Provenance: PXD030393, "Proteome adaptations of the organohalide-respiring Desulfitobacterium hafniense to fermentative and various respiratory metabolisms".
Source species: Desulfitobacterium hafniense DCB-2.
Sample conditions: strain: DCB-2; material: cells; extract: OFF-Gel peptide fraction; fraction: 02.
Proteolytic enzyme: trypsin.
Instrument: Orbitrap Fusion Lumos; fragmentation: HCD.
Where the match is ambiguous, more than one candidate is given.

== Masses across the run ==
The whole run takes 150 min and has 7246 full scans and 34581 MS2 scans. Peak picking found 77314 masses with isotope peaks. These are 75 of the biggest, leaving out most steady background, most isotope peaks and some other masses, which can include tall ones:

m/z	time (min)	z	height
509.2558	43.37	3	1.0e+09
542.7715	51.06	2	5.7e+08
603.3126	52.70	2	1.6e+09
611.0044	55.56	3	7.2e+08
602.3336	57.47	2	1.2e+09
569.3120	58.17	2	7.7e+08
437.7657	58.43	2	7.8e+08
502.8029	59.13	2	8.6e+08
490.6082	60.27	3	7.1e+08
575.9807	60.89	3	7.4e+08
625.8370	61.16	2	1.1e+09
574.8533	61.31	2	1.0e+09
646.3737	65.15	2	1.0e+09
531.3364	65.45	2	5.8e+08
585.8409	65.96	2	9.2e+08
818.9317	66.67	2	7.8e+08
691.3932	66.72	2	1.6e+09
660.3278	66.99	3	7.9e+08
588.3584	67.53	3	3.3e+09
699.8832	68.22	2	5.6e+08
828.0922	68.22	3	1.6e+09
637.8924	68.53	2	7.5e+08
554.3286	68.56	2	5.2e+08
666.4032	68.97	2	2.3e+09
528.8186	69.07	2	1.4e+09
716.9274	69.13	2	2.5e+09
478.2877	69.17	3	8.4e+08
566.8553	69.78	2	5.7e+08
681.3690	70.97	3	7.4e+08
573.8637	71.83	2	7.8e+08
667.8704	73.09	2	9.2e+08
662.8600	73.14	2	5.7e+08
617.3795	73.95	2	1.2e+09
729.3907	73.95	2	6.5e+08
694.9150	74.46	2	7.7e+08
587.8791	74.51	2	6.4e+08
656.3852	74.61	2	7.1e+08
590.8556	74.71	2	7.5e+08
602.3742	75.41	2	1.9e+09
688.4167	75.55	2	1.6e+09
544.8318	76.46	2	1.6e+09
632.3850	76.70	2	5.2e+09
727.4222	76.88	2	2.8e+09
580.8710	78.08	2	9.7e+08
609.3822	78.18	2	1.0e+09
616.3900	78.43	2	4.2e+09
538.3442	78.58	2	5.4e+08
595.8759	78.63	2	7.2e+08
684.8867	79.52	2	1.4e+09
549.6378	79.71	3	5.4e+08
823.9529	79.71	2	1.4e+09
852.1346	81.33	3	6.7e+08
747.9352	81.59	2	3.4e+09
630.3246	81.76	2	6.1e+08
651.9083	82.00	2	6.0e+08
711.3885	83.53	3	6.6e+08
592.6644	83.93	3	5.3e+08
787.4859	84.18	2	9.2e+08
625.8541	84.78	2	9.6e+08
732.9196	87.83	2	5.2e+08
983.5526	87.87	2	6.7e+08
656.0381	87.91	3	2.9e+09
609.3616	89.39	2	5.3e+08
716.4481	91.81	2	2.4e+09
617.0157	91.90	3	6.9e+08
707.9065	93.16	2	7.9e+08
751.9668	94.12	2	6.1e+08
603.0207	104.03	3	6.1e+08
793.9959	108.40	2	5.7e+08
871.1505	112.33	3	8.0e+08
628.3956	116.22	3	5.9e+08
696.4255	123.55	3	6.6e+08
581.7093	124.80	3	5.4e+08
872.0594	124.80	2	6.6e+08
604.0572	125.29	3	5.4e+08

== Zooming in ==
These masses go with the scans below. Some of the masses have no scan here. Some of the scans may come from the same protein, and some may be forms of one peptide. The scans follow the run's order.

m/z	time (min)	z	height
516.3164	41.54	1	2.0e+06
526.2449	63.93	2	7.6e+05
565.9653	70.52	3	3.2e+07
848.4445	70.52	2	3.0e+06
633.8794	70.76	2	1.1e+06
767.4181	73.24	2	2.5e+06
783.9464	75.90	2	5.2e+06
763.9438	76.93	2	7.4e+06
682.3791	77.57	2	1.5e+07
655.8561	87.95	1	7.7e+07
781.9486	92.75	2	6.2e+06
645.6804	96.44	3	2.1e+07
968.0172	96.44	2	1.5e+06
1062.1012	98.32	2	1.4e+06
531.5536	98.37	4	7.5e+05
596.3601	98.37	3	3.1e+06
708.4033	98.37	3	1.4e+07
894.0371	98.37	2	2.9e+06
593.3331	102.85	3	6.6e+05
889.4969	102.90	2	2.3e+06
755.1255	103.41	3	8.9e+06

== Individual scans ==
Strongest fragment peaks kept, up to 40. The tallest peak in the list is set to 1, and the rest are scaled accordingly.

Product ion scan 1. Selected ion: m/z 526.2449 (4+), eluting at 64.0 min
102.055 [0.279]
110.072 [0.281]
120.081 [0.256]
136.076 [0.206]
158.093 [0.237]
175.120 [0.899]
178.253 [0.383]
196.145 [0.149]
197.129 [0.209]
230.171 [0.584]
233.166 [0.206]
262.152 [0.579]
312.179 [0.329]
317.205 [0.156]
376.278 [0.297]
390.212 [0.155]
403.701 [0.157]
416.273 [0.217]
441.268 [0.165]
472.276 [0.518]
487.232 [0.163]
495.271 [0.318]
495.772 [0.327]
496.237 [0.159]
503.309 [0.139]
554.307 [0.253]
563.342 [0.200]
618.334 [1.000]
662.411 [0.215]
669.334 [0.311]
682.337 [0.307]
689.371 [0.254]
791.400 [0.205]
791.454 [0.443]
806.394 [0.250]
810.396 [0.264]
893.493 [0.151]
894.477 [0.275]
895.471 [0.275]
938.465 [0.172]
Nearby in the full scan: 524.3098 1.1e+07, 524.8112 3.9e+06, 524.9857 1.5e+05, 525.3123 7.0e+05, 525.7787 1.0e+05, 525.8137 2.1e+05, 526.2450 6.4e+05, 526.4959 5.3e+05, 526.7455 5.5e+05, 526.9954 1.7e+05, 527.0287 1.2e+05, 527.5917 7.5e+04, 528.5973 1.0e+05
Peptide call: [TMT6plex]-SVSDAEAEMM[Oxidation]HDLEHR
Confidence in the match: 50%
Not ruled out: [TMT6plex]-SVSDAEAEM[Oxidation]MHDLEHR, probability 50%
Protein: Phosphate transport regulator (Dhaf_4359, B8FVG2)
Fragment annotation, taking the likeliest candidate: b4 618.334, y1 175.120, whole tag 230.171, y2 312.179, y5 669.334, immonium H 110.072, immonium E 102.055, b5 689.371, y4 554.307, y6 806.394, y1-NH3 158.093, b2 416.273, y6^2 403.701, b1 317.205, b3 503.309

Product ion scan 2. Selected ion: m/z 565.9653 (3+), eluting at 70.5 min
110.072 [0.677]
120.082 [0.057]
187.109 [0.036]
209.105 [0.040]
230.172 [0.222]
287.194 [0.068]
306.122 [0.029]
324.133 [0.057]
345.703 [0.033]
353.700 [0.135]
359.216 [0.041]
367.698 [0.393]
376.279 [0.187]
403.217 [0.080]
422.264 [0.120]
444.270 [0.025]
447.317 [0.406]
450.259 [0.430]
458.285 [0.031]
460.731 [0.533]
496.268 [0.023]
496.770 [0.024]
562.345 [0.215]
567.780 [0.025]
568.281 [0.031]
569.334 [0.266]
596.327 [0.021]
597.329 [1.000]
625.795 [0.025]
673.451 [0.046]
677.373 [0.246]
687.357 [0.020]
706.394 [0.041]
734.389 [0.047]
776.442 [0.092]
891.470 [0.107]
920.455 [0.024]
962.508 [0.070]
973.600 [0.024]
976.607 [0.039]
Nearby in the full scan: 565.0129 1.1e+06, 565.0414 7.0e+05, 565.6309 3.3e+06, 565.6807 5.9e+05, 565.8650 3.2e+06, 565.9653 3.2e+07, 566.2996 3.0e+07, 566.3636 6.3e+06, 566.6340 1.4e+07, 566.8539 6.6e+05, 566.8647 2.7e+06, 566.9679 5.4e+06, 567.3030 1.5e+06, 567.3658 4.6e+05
Peptide call: [TMT6plex]-GYFHADVDDAK[TMT6plex]
Confidence in the match: 99%
Not ruled out: none
Protein: Valine--tRNA ligase (valS, B8FVG4)
Fragment annotation: b3 597.329, immonium H 110.072, b6^2 460.731, b2 450.259, y2 447.317, b4^2 367.698, a3 569.334, y4 677.373, whole tag 230.172, y3 562.345, y1 376.279, a2 422.264, y6 891.470, y5 776.442, b5^2 403.217, y7 962.508, b1 287.194, immonium F 120.082, int. HAD 324.133, b4 734.389, a4 706.394, int. HA 209.105, b8^2 M+1 568.281, b8^2 567.780, b6 920.455

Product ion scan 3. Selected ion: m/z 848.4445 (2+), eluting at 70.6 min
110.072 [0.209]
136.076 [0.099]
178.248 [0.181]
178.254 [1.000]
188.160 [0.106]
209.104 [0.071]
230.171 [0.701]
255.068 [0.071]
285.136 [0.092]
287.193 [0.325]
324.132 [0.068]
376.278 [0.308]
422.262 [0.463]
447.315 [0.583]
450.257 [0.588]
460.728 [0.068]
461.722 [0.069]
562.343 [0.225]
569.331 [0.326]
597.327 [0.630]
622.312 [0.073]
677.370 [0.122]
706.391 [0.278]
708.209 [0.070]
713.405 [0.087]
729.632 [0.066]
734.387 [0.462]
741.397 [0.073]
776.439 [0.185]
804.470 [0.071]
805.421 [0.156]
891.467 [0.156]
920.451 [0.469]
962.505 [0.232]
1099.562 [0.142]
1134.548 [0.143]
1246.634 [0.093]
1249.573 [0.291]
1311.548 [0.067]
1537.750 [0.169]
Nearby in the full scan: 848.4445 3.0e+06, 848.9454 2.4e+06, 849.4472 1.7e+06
Same neutral mass as scan 2, at another charge and at about the same time. The peaks in common include scan 2's b6^2, y1, y2, y3, y4, y5, y6 and y7.
Peptide call: [TMT6plex]-GYFHADVDDAK[TMT6plex]
Confidence in the match: 99%
Not ruled out: none
Protein: Valine--tRNA ligase (valS, B8FVG4)
Fragment annotation: whole tag 230.171, b3 597.327, b2 450.257, y2 447.315, b6 920.451, a2 422.262, b4 734.387, a3 569.331, b1 287.193, y1 376.278, b9 1249.573, a4 706.391, y7 962.505, y3 562.343, immonium H 110.072, y5 776.439, b5 805.421, y6 891.467, b8 1134.548, y8 1099.562, y4 677.370, immonium Y 136.076, y9 1246.634, int. FH 285.136, int. HA 209.104, int. HAD 324.132, b6^2 460.728

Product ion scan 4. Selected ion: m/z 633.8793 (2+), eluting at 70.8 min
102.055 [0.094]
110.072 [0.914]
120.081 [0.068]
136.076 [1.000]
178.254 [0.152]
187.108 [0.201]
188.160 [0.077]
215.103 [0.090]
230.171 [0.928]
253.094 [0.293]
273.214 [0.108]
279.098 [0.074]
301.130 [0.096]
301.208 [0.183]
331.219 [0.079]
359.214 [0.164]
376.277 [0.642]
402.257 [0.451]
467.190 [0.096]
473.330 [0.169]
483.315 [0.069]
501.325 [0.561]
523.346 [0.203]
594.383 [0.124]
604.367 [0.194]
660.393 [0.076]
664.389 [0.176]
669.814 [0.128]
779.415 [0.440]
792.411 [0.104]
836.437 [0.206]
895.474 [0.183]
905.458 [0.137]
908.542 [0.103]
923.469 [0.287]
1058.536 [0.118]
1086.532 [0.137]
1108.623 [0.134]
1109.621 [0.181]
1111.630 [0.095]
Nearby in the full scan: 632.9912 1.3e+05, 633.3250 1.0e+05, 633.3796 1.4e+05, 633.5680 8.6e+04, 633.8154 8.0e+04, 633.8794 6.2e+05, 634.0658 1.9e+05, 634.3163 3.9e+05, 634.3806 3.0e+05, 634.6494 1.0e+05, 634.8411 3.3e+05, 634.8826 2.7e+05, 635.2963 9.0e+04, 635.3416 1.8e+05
Peptide call: [TMT6plex]-EFGTGAVK[TMT6plex]
Confidence in the match: 90%
Not ruled out: none
Protein: Valine--tRNA ligase (valS, B8FVG4)
Fragment annotation: whole tag 230.171, y1 376.277, b1 359.214, b6 792.411, y7 908.542, immonium E 102.055, a1 331.219, immonium F 120.081

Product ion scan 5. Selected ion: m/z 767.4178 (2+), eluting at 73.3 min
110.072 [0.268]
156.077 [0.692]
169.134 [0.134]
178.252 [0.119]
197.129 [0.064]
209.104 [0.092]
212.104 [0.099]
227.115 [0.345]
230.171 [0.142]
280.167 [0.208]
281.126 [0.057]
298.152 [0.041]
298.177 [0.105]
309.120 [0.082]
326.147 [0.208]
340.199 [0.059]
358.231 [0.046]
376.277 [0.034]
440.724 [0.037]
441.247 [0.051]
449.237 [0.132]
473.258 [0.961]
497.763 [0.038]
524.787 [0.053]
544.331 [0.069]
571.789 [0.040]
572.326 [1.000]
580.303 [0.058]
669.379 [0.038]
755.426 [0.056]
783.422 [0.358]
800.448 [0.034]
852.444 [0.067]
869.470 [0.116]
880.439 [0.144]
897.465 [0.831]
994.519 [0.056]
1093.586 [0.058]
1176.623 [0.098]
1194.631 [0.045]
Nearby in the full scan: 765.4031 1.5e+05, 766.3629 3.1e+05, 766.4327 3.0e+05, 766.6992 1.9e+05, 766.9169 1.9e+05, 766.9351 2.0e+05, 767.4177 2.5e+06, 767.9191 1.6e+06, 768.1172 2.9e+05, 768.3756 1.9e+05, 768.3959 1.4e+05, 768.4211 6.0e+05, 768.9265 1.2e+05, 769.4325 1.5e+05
Peptide call: [TMT6plex]-GADVPNNPVTIAH
Confidence in the match: 99%
Not ruled out: none
Protein: Peptidase M24 (Dhaf_4587, B8FWU0)
Fragment annotation: b4 572.326, b3 473.258, b7 897.465, y1 156.077, b6 783.422, y2 227.115, immonium H 110.072, int. PNN 326.147, int. PVT-H2O 280.167, b7-NH3 880.439, whole tag 230.171, int. VP-CO 169.134, a7 869.470, int. PVT 298.177, int. PN 212.104, y2-H2O 209.104, a4 544.331, int. VP 197.129, y3 340.199, b9 1093.586, b8 994.519, a6 755.426, y4 441.247, b2 358.231, b10 1194.631, b5 669.379

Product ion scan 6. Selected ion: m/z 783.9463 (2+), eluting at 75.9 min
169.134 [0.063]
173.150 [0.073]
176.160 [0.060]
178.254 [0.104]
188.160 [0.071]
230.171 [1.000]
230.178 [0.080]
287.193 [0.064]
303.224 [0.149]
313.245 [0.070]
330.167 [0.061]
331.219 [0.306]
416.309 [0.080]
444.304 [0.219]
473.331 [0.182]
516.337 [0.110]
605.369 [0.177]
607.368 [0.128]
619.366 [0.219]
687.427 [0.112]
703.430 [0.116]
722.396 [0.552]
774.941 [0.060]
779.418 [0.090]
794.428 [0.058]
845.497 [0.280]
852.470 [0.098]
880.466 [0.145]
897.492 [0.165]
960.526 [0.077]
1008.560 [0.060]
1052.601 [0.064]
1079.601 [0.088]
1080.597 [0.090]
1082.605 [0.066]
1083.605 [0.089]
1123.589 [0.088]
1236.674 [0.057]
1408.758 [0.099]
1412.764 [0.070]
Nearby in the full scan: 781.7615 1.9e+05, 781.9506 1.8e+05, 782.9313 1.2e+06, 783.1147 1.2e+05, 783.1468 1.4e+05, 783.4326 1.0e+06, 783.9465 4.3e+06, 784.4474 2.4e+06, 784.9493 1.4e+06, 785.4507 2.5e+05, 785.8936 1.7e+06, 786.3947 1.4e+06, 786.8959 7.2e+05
Peptide call: no peptide assigned

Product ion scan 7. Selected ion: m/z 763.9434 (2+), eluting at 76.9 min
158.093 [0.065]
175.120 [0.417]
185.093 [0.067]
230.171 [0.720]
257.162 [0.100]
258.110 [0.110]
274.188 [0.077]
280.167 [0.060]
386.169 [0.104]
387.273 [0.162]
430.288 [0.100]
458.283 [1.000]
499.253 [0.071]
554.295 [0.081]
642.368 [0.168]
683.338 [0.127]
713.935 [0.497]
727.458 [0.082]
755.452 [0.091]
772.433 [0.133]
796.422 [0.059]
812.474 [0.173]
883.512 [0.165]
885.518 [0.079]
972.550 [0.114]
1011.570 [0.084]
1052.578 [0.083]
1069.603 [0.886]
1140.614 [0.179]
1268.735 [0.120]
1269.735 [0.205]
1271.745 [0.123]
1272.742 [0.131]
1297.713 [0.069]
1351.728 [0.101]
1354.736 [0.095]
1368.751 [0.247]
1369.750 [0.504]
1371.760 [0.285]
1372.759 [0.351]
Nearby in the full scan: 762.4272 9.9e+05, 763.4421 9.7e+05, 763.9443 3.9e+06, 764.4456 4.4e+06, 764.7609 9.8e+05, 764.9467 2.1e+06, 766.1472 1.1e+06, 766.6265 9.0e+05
Peptide call: [TMT6plex]-K[Succinyl]PSIGAQEIVR
Confidence in the match: 90%
Not ruled out: none
Protein: Phosphate transport regulator (Dhaf_4359, B8FVG2)
Fragment annotation: b1 458.283, y10 1069.603, whole tag 230.171, y1 175.120, b8 1140.614, b5 812.474, b3 642.368, b6 883.512, y3 387.273, y7 772.433, y9 972.550, int. QE 258.110, int. GAQE 386.169, y2-NH3 257.162, a1 430.288, b4 755.452, b7 1011.570, y10-NH3 1052.578, a4 727.458, int. PSIGAQ 554.295, y8 885.518, y2 274.188, int. PS 185.093, y1-NH3 158.093

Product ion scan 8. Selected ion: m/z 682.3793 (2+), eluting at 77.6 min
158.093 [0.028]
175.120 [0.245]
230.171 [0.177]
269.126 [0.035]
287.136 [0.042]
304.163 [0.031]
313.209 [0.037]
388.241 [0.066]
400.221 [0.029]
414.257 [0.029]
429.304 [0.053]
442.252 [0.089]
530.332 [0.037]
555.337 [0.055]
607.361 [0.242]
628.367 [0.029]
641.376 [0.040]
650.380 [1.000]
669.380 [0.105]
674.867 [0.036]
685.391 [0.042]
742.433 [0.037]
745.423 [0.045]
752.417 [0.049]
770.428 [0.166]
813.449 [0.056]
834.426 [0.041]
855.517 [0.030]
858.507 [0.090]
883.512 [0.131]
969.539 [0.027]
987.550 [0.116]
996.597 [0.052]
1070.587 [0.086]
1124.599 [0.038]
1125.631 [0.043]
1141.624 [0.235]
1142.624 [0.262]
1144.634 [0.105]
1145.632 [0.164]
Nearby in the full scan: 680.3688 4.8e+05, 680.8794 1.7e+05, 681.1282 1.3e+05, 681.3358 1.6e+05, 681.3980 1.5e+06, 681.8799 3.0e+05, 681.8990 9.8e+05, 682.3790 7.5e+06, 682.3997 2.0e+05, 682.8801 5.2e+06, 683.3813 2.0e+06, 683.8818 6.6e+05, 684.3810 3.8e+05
Peptide call: [TMT6plex]-M[Oxidation]EINTLIER
Confidence in the match: 99%
Not ruled out: none
Protein: Uncharacterized protein (Dhaf_2753, B8FWG6)
Fragment annotation: parent-CH4SO^2 650.380, y1 175.120, whole tag 230.171, b5-CH4SO 770.428, b6-CH4SO 883.512, y8 987.550, b4-CH4SO 669.380, y7 858.507, b2-CH4SO 442.252, b3-CH4SO 555.337, b7-CH4SO 996.597, y6 745.423, y2-NH3 287.136, b5 834.426, y4 530.332, y2 304.163, y3-NH3 400.221, y1-NH3 158.093, y8-H2O 969.539

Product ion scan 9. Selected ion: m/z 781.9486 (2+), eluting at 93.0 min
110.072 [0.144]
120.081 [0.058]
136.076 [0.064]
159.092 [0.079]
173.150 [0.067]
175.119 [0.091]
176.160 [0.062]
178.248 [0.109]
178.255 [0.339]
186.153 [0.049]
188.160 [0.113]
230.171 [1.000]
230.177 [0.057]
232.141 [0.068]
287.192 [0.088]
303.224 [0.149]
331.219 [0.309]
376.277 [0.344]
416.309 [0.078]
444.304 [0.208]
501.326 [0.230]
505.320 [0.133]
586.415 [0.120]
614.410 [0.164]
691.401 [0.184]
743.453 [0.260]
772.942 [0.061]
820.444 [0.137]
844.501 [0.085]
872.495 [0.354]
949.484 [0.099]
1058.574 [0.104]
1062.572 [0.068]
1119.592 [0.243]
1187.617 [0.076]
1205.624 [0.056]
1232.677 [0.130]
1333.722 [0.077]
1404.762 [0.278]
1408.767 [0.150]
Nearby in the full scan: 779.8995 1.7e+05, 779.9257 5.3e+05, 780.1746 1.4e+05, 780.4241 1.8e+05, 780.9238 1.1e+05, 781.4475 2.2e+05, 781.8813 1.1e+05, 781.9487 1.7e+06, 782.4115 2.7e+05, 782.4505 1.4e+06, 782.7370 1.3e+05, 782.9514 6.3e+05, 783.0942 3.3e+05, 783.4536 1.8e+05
Peptide call: [TMT6plex]-TIGLEEWEK[TMT6plex]
Confidence in the match: 99%
Not ruled out: none
Protein: Uncharacterized protein (Dhaf_2753, B8FWG6)
Fragment annotation: whole tag 230.171, b6 872.495, y1 376.277, b1 331.219, b5 743.453, y7 1119.592, b3 501.326, b2 444.304, y3 691.401, b4 614.410, a1 303.224, y4 820.444, y2 505.320, y8 1232.677, a4 586.415, b7 1058.574, y5 949.484, a6 844.501, immonium W 159.092, a2 416.309, b8 1187.617, y6 1062.572, parent-H2O^2 772.942

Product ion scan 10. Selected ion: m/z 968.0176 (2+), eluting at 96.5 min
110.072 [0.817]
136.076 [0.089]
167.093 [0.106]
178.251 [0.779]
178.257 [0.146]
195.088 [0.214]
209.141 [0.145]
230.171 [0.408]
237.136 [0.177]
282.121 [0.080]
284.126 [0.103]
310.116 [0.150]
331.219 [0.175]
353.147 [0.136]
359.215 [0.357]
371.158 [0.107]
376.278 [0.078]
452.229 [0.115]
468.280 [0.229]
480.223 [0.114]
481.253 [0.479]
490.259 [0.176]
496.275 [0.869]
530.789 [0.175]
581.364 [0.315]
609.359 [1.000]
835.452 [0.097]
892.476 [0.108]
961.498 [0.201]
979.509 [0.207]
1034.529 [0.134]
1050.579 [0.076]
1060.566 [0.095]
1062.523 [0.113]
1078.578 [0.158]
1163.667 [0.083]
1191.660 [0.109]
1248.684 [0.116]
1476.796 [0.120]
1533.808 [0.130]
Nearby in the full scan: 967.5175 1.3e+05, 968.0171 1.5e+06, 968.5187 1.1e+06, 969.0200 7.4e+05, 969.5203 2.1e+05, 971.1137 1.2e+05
Peptide call: [TMT6plex]-EHLPEGSVLGLDGHVF
Confidence in the match: 99%
Not ruled out: none
Protein: Peptidase M24 (Dhaf_4587, B8FWU0)
Fragment annotation: b3 609.359, b2 496.275, immonium H 110.072, whole tag 230.171, b1 359.215, a3 581.364, a2 468.280, int. GH 195.088, b7 979.509, b7-H2O 961.498, int. HV 237.136, a1 331.219, b8-H2O^2 530.789, b8 1078.578, int. DGH 310.116, int. HV-CO 209.141, b13 1533.808, b12 1476.796, b10 1248.684, b9 1191.660, b6 892.476, int. PEGS 371.158, int. GH-CO 167.093, int. PEG 284.126, b5 835.452, b8-H2O 1060.566, a9 1163.667, a8 1050.579

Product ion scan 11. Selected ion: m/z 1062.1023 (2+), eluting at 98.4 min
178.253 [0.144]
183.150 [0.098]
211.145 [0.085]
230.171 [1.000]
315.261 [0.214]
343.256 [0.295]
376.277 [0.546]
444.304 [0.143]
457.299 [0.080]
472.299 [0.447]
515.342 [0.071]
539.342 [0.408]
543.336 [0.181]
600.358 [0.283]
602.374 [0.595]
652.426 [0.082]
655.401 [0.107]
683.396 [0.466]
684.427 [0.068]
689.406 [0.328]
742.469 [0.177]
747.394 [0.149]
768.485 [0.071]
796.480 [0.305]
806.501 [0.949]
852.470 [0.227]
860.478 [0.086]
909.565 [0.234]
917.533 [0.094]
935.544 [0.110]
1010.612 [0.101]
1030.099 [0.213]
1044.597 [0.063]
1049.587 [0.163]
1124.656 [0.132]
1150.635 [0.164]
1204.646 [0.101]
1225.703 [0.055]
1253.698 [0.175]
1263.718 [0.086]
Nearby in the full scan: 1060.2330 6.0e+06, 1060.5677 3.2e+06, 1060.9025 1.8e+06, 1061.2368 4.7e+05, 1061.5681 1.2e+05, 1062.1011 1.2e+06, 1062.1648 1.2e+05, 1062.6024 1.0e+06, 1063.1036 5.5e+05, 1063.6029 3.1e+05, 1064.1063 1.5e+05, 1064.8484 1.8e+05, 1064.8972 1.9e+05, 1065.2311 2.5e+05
Peptide call: [TMT6plex]-LEAGM[Oxidation]ILTNEPGIYK[TMT6plex]
Confidence in the match: 99%
Not ruled out: none
Protein: Peptidase M24 (Dhaf_4587, B8FWU0)
Fragment annotation: whole tag 230.171, y5 806.501, y1 376.277, b5-CH4SO 683.396, b2 472.299, y2 539.342, b6-CH4SO 796.480, b1 343.256, b4 600.358, b7-CH4SO 909.565, a1 315.261, parent-CH4SO^2 1030.099, b3 543.336, b10-CH4SO 1253.698, y8 1150.635, y7 1049.587, b5 747.394, a2 444.304, b9-CH4SO 1124.656, y6 935.544, b8-CH4SO 1010.612, y6-H2O 917.533, b6 860.478, y9 1263.718, y3 652.426, a3 515.342

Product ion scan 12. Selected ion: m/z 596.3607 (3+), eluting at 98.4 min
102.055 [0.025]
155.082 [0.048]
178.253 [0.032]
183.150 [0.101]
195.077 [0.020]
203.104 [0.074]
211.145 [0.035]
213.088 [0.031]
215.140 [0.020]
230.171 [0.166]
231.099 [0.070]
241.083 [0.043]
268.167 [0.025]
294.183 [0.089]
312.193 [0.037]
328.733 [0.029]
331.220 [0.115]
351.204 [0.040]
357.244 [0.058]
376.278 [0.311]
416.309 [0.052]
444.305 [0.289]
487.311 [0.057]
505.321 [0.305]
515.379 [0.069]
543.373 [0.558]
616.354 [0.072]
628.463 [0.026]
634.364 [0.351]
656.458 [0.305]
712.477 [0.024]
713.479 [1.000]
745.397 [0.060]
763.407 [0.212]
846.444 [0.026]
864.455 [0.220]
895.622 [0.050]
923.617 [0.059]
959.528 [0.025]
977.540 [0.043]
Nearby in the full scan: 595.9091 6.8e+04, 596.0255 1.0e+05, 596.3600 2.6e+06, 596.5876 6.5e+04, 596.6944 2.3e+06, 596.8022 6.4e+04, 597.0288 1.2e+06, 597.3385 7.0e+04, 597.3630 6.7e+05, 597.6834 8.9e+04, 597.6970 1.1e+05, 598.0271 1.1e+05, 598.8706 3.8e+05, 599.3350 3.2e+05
Peptide call: [TMT6plex]-TIVLGPLTEEEK[TMT6plex]
Confidence in the match: 99%
Not ruled out: none
Protein: Peptidase M24 (Dhaf_4587, B8FWU0)
Fragment annotation: b5 713.479, b3 543.373, y3 634.364, y1 376.278, y2 505.321, b4 656.458, b2 444.305, y5 864.455, y4 763.407, whole tag 230.171, b1 331.220, int. PL-CO 183.150, int. PLT-H2O 294.183, int. TE-CO 203.104, y3-H2O 616.354, int. TE 231.099, a3 515.379, y4-H2O 745.397, b7 923.617, y2-H2O 487.311, a2 416.309, a7 895.622, int. GP 155.082, y6 977.540, int. PLT 312.193, int. PL 211.145, int. TE-H2O 213.088, a4 628.463, y5-H2O 846.444, y6-H2O 959.528, int. LGP 268.167, immonium E 102.055, int. LT 215.140

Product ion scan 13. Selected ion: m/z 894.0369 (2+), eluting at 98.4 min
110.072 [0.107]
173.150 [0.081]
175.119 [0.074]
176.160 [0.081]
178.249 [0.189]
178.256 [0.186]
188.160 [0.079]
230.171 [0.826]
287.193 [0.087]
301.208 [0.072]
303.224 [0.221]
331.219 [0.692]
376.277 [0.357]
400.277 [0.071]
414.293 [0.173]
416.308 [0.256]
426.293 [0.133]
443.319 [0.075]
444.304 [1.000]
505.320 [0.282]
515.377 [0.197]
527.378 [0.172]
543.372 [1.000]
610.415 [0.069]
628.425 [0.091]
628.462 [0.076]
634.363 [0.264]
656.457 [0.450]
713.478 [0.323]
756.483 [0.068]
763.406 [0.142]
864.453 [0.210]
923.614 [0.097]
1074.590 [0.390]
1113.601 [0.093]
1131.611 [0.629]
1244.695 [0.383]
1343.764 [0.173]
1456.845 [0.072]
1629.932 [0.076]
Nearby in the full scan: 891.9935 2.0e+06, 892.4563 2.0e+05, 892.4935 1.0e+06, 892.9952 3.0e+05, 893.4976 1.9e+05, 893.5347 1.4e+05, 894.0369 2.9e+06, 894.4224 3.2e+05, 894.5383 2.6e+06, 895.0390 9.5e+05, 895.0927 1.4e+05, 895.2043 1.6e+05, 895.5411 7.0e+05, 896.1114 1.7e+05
The same neutral mass as scan 12, in a different charge state and at about the same time. The peaks in common include that scan's b4, b5, b7, y1, y2, y3, y4 and y5.
Peptide call: [TMT6plex]-TIVLGPLTEEEK[TMT6plex]
Confidence in the match: 99%
Not ruled out: none
Protein: Peptidase M24 (Dhaf_4587, B8FWU0)
Fragment annotation: b2 444.304, b3 543.372, whole tag 230.171, b1 331.219, y8 1131.611, b4 656.457, y7 1074.590, y9 1244.695, y1 376.277, b5 713.478, y2 505.320, y3 634.363, a2 416.308, a1 303.224, y5 864.453, a3 515.377, y10 1343.764, y4 763.406, b2-H2O 426.293, b7 923.614, y8-H2O 1113.601, a4 628.462, y11 1456.845

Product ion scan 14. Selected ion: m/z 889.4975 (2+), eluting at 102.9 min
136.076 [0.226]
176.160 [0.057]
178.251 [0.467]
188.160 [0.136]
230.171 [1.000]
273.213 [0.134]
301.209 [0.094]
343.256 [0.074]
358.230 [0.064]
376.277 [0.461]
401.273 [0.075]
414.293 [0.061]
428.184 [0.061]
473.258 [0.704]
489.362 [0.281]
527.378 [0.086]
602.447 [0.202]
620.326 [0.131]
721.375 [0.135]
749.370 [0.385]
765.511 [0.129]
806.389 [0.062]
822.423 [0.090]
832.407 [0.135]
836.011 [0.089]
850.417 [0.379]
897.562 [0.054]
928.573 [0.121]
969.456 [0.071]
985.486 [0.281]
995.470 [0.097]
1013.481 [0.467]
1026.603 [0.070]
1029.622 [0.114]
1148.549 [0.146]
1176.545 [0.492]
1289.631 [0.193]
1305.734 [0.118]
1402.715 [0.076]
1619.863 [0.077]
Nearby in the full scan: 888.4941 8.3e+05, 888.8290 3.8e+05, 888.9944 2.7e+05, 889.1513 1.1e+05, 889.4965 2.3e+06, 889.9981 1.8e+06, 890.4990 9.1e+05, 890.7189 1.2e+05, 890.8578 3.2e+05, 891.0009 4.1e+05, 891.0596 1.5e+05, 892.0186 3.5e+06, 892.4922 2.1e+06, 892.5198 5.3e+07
Peptide call: [TMT6plex]-AGDFETYYILK[TMT6plex]
Confidence in the match: 99%
Not ruled out: none
Protein: Cupin 2 conserved barrel domain protein (Dhaf_0973, B8FYE6)
Fragment annotation: whole tag 230.171, b3 473.258, b8 1176.545, b7 1013.481, y1 376.277, b5 749.370, b6 850.417, y2 489.362, a7 985.486, immonium Y 136.076, y3 602.447, b9 1289.631, a8 1148.549, b6-H2O 832.407, a5 721.375, a1 273.213, b4 620.326, y4 765.511, y5 928.573, y8 1305.734, y6 1029.622, b7-H2O 995.470, b1 301.209, a6 822.423, b10 1402.715, b2 358.230, int. TYY 428.184

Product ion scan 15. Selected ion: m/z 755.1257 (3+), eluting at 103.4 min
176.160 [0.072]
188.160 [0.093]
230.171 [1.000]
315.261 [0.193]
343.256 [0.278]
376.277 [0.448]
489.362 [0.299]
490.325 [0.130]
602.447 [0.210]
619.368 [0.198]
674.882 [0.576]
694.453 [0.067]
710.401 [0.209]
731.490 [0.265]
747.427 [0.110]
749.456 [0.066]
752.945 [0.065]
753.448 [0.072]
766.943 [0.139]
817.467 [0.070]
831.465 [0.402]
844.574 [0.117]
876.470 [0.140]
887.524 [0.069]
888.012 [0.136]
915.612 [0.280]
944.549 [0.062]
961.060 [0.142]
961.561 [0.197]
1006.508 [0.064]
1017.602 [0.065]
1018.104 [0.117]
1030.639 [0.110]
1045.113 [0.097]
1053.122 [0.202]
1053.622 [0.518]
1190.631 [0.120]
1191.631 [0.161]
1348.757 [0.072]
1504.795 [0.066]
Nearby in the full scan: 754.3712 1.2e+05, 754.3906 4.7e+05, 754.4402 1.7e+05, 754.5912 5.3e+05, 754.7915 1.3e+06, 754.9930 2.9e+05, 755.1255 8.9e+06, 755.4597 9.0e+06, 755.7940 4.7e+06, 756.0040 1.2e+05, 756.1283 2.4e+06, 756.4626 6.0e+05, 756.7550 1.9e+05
Peptide call: [TMT6plex]-LFEQEK[TMT6plex]DAIEIIK[TMT6plex]
Confidence in the match: 99%
Not ruled out: none
Protein: Phosphate transport regulator (Dhaf_4359, B8FVG2)
Fragment annotation: whole tag 230.171, b7^2 674.882, y1 376.277, b10^2 831.465, y2 489.362, y6 915.612, b1 343.256, y4 731.490, y3 602.447, b8^2 710.401, b3 619.368, y12^2 M+1 961.561, a1 315.261, y12^2 961.060, b5 876.470, b9^2 766.943, b11^2 888.012, b2 490.325, y5 844.574, b4 747.427, y7 1030.639, b7 1348.757, y11^2 887.524, y8^2 694.453, parent-NH3^3 749.456, b12^2 944.549

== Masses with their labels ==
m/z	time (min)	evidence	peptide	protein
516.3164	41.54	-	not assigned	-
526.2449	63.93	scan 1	[TMT6plex]-SVSDAEAEMM[Oxidation]HDLEHR (site uncertain)	Phosphate transport regulator (B8FVG2)
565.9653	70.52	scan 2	[TMT6plex]-GYFHADVDDAK[TMT6plex]	valS
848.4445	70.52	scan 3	[TMT6plex]-GYFHADVDDAK[TMT6plex]	valS
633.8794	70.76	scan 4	[TMT6plex]-EFGTGAVK[TMT6plex]	valS
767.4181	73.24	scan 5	[TMT6plex]-GADVPNNPVTIAH	Peptidase M24 (B8FWU0)
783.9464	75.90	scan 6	not assigned	-
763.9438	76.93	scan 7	[TMT6plex]-K[Succinyl]PSIGAQEIVR	Phosphate transport regulator (B8FVG2)
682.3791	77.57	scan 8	[TMT6plex]-M[Oxidation]EINTLIER	Uncharacterized protein (B8FWG6)
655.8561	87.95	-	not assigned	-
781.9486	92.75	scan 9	[TMT6plex]-TIGLEEWEK[TMT6plex]	Uncharacterized protein (B8FWG6)
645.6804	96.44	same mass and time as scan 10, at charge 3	[TMT6plex]-EHLPEGSVLGLDGHVF	Peptidase M24 (B8FWU0)
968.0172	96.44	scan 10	[TMT6plex]-EHLPEGSVLGLDGHVF	Peptidase M24 (B8FWU0)
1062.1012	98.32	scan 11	[TMT6plex]-LEAGM[Oxidation]ILTNEPGIYK[TMT6plex]	Peptidase M24 (B8FWU0)
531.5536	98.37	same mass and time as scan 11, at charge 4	[TMT6plex]-LEAGM[Oxidation]ILTNEPGIYK[TMT6plex]	Peptidase M24 (B8FWU0)
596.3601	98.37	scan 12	[TMT6plex]-TIVLGPLTEEEK[TMT6plex]	Peptidase M24 (B8FWU0)
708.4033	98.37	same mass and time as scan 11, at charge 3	[TMT6plex]-LEAGM[Oxidation]ILTNEPGIYK[TMT6plex]	Peptidase M24 (B8FWU0)
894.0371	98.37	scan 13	[TMT6plex]-TIVLGPLTEEEK[TMT6plex]	Peptidase M24 (B8FWU0)
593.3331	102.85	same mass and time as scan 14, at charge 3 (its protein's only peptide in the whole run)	[TMT6plex]-AGDFETYYILK[TMT6plex]	Cupin 2 conserved barrel domain protein (B8FYE6) (rests on one peptide)
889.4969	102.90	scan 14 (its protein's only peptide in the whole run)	[TMT6plex]-AGDFETYYILK[TMT6plex]	Cupin 2 conserved barrel domain protein (B8FYE6) (rests on one peptide)
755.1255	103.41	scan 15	[TMT6plex]-LFEQEK[TMT6plex]DAIEIIK[TMT6plex]	Phosphate transport regulator (B8FVG2)

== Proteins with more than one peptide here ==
- Scans 1, 7 and 15: 3 peptides of Phosphate transport regulator (Dhaf_4359, B8FVG2). These scans cover residues 37-52, 105-115 and 166-178 of its 208 residues.
- Scans 2, 3 and 4: 2 peptides of Valine--tRNA ligase (valS, B8FVG4). These scans cover residues 28-38 and 269-276 of its 881 residues.
- Scans 5, 10, 11, 12 and 13: 4 peptides of Peptidase M24 (Dhaf_4587, B8FWU0). These scans cover residues 102-117, 204-216, 410-421 and 493-507 of its 590 residues.
- Scans 8 and 9: 2 peptides of Uncharacterized protein (Dhaf_2753, B8FWG6). These scans cover residues 1-9 and 19-27 of its 57 residues.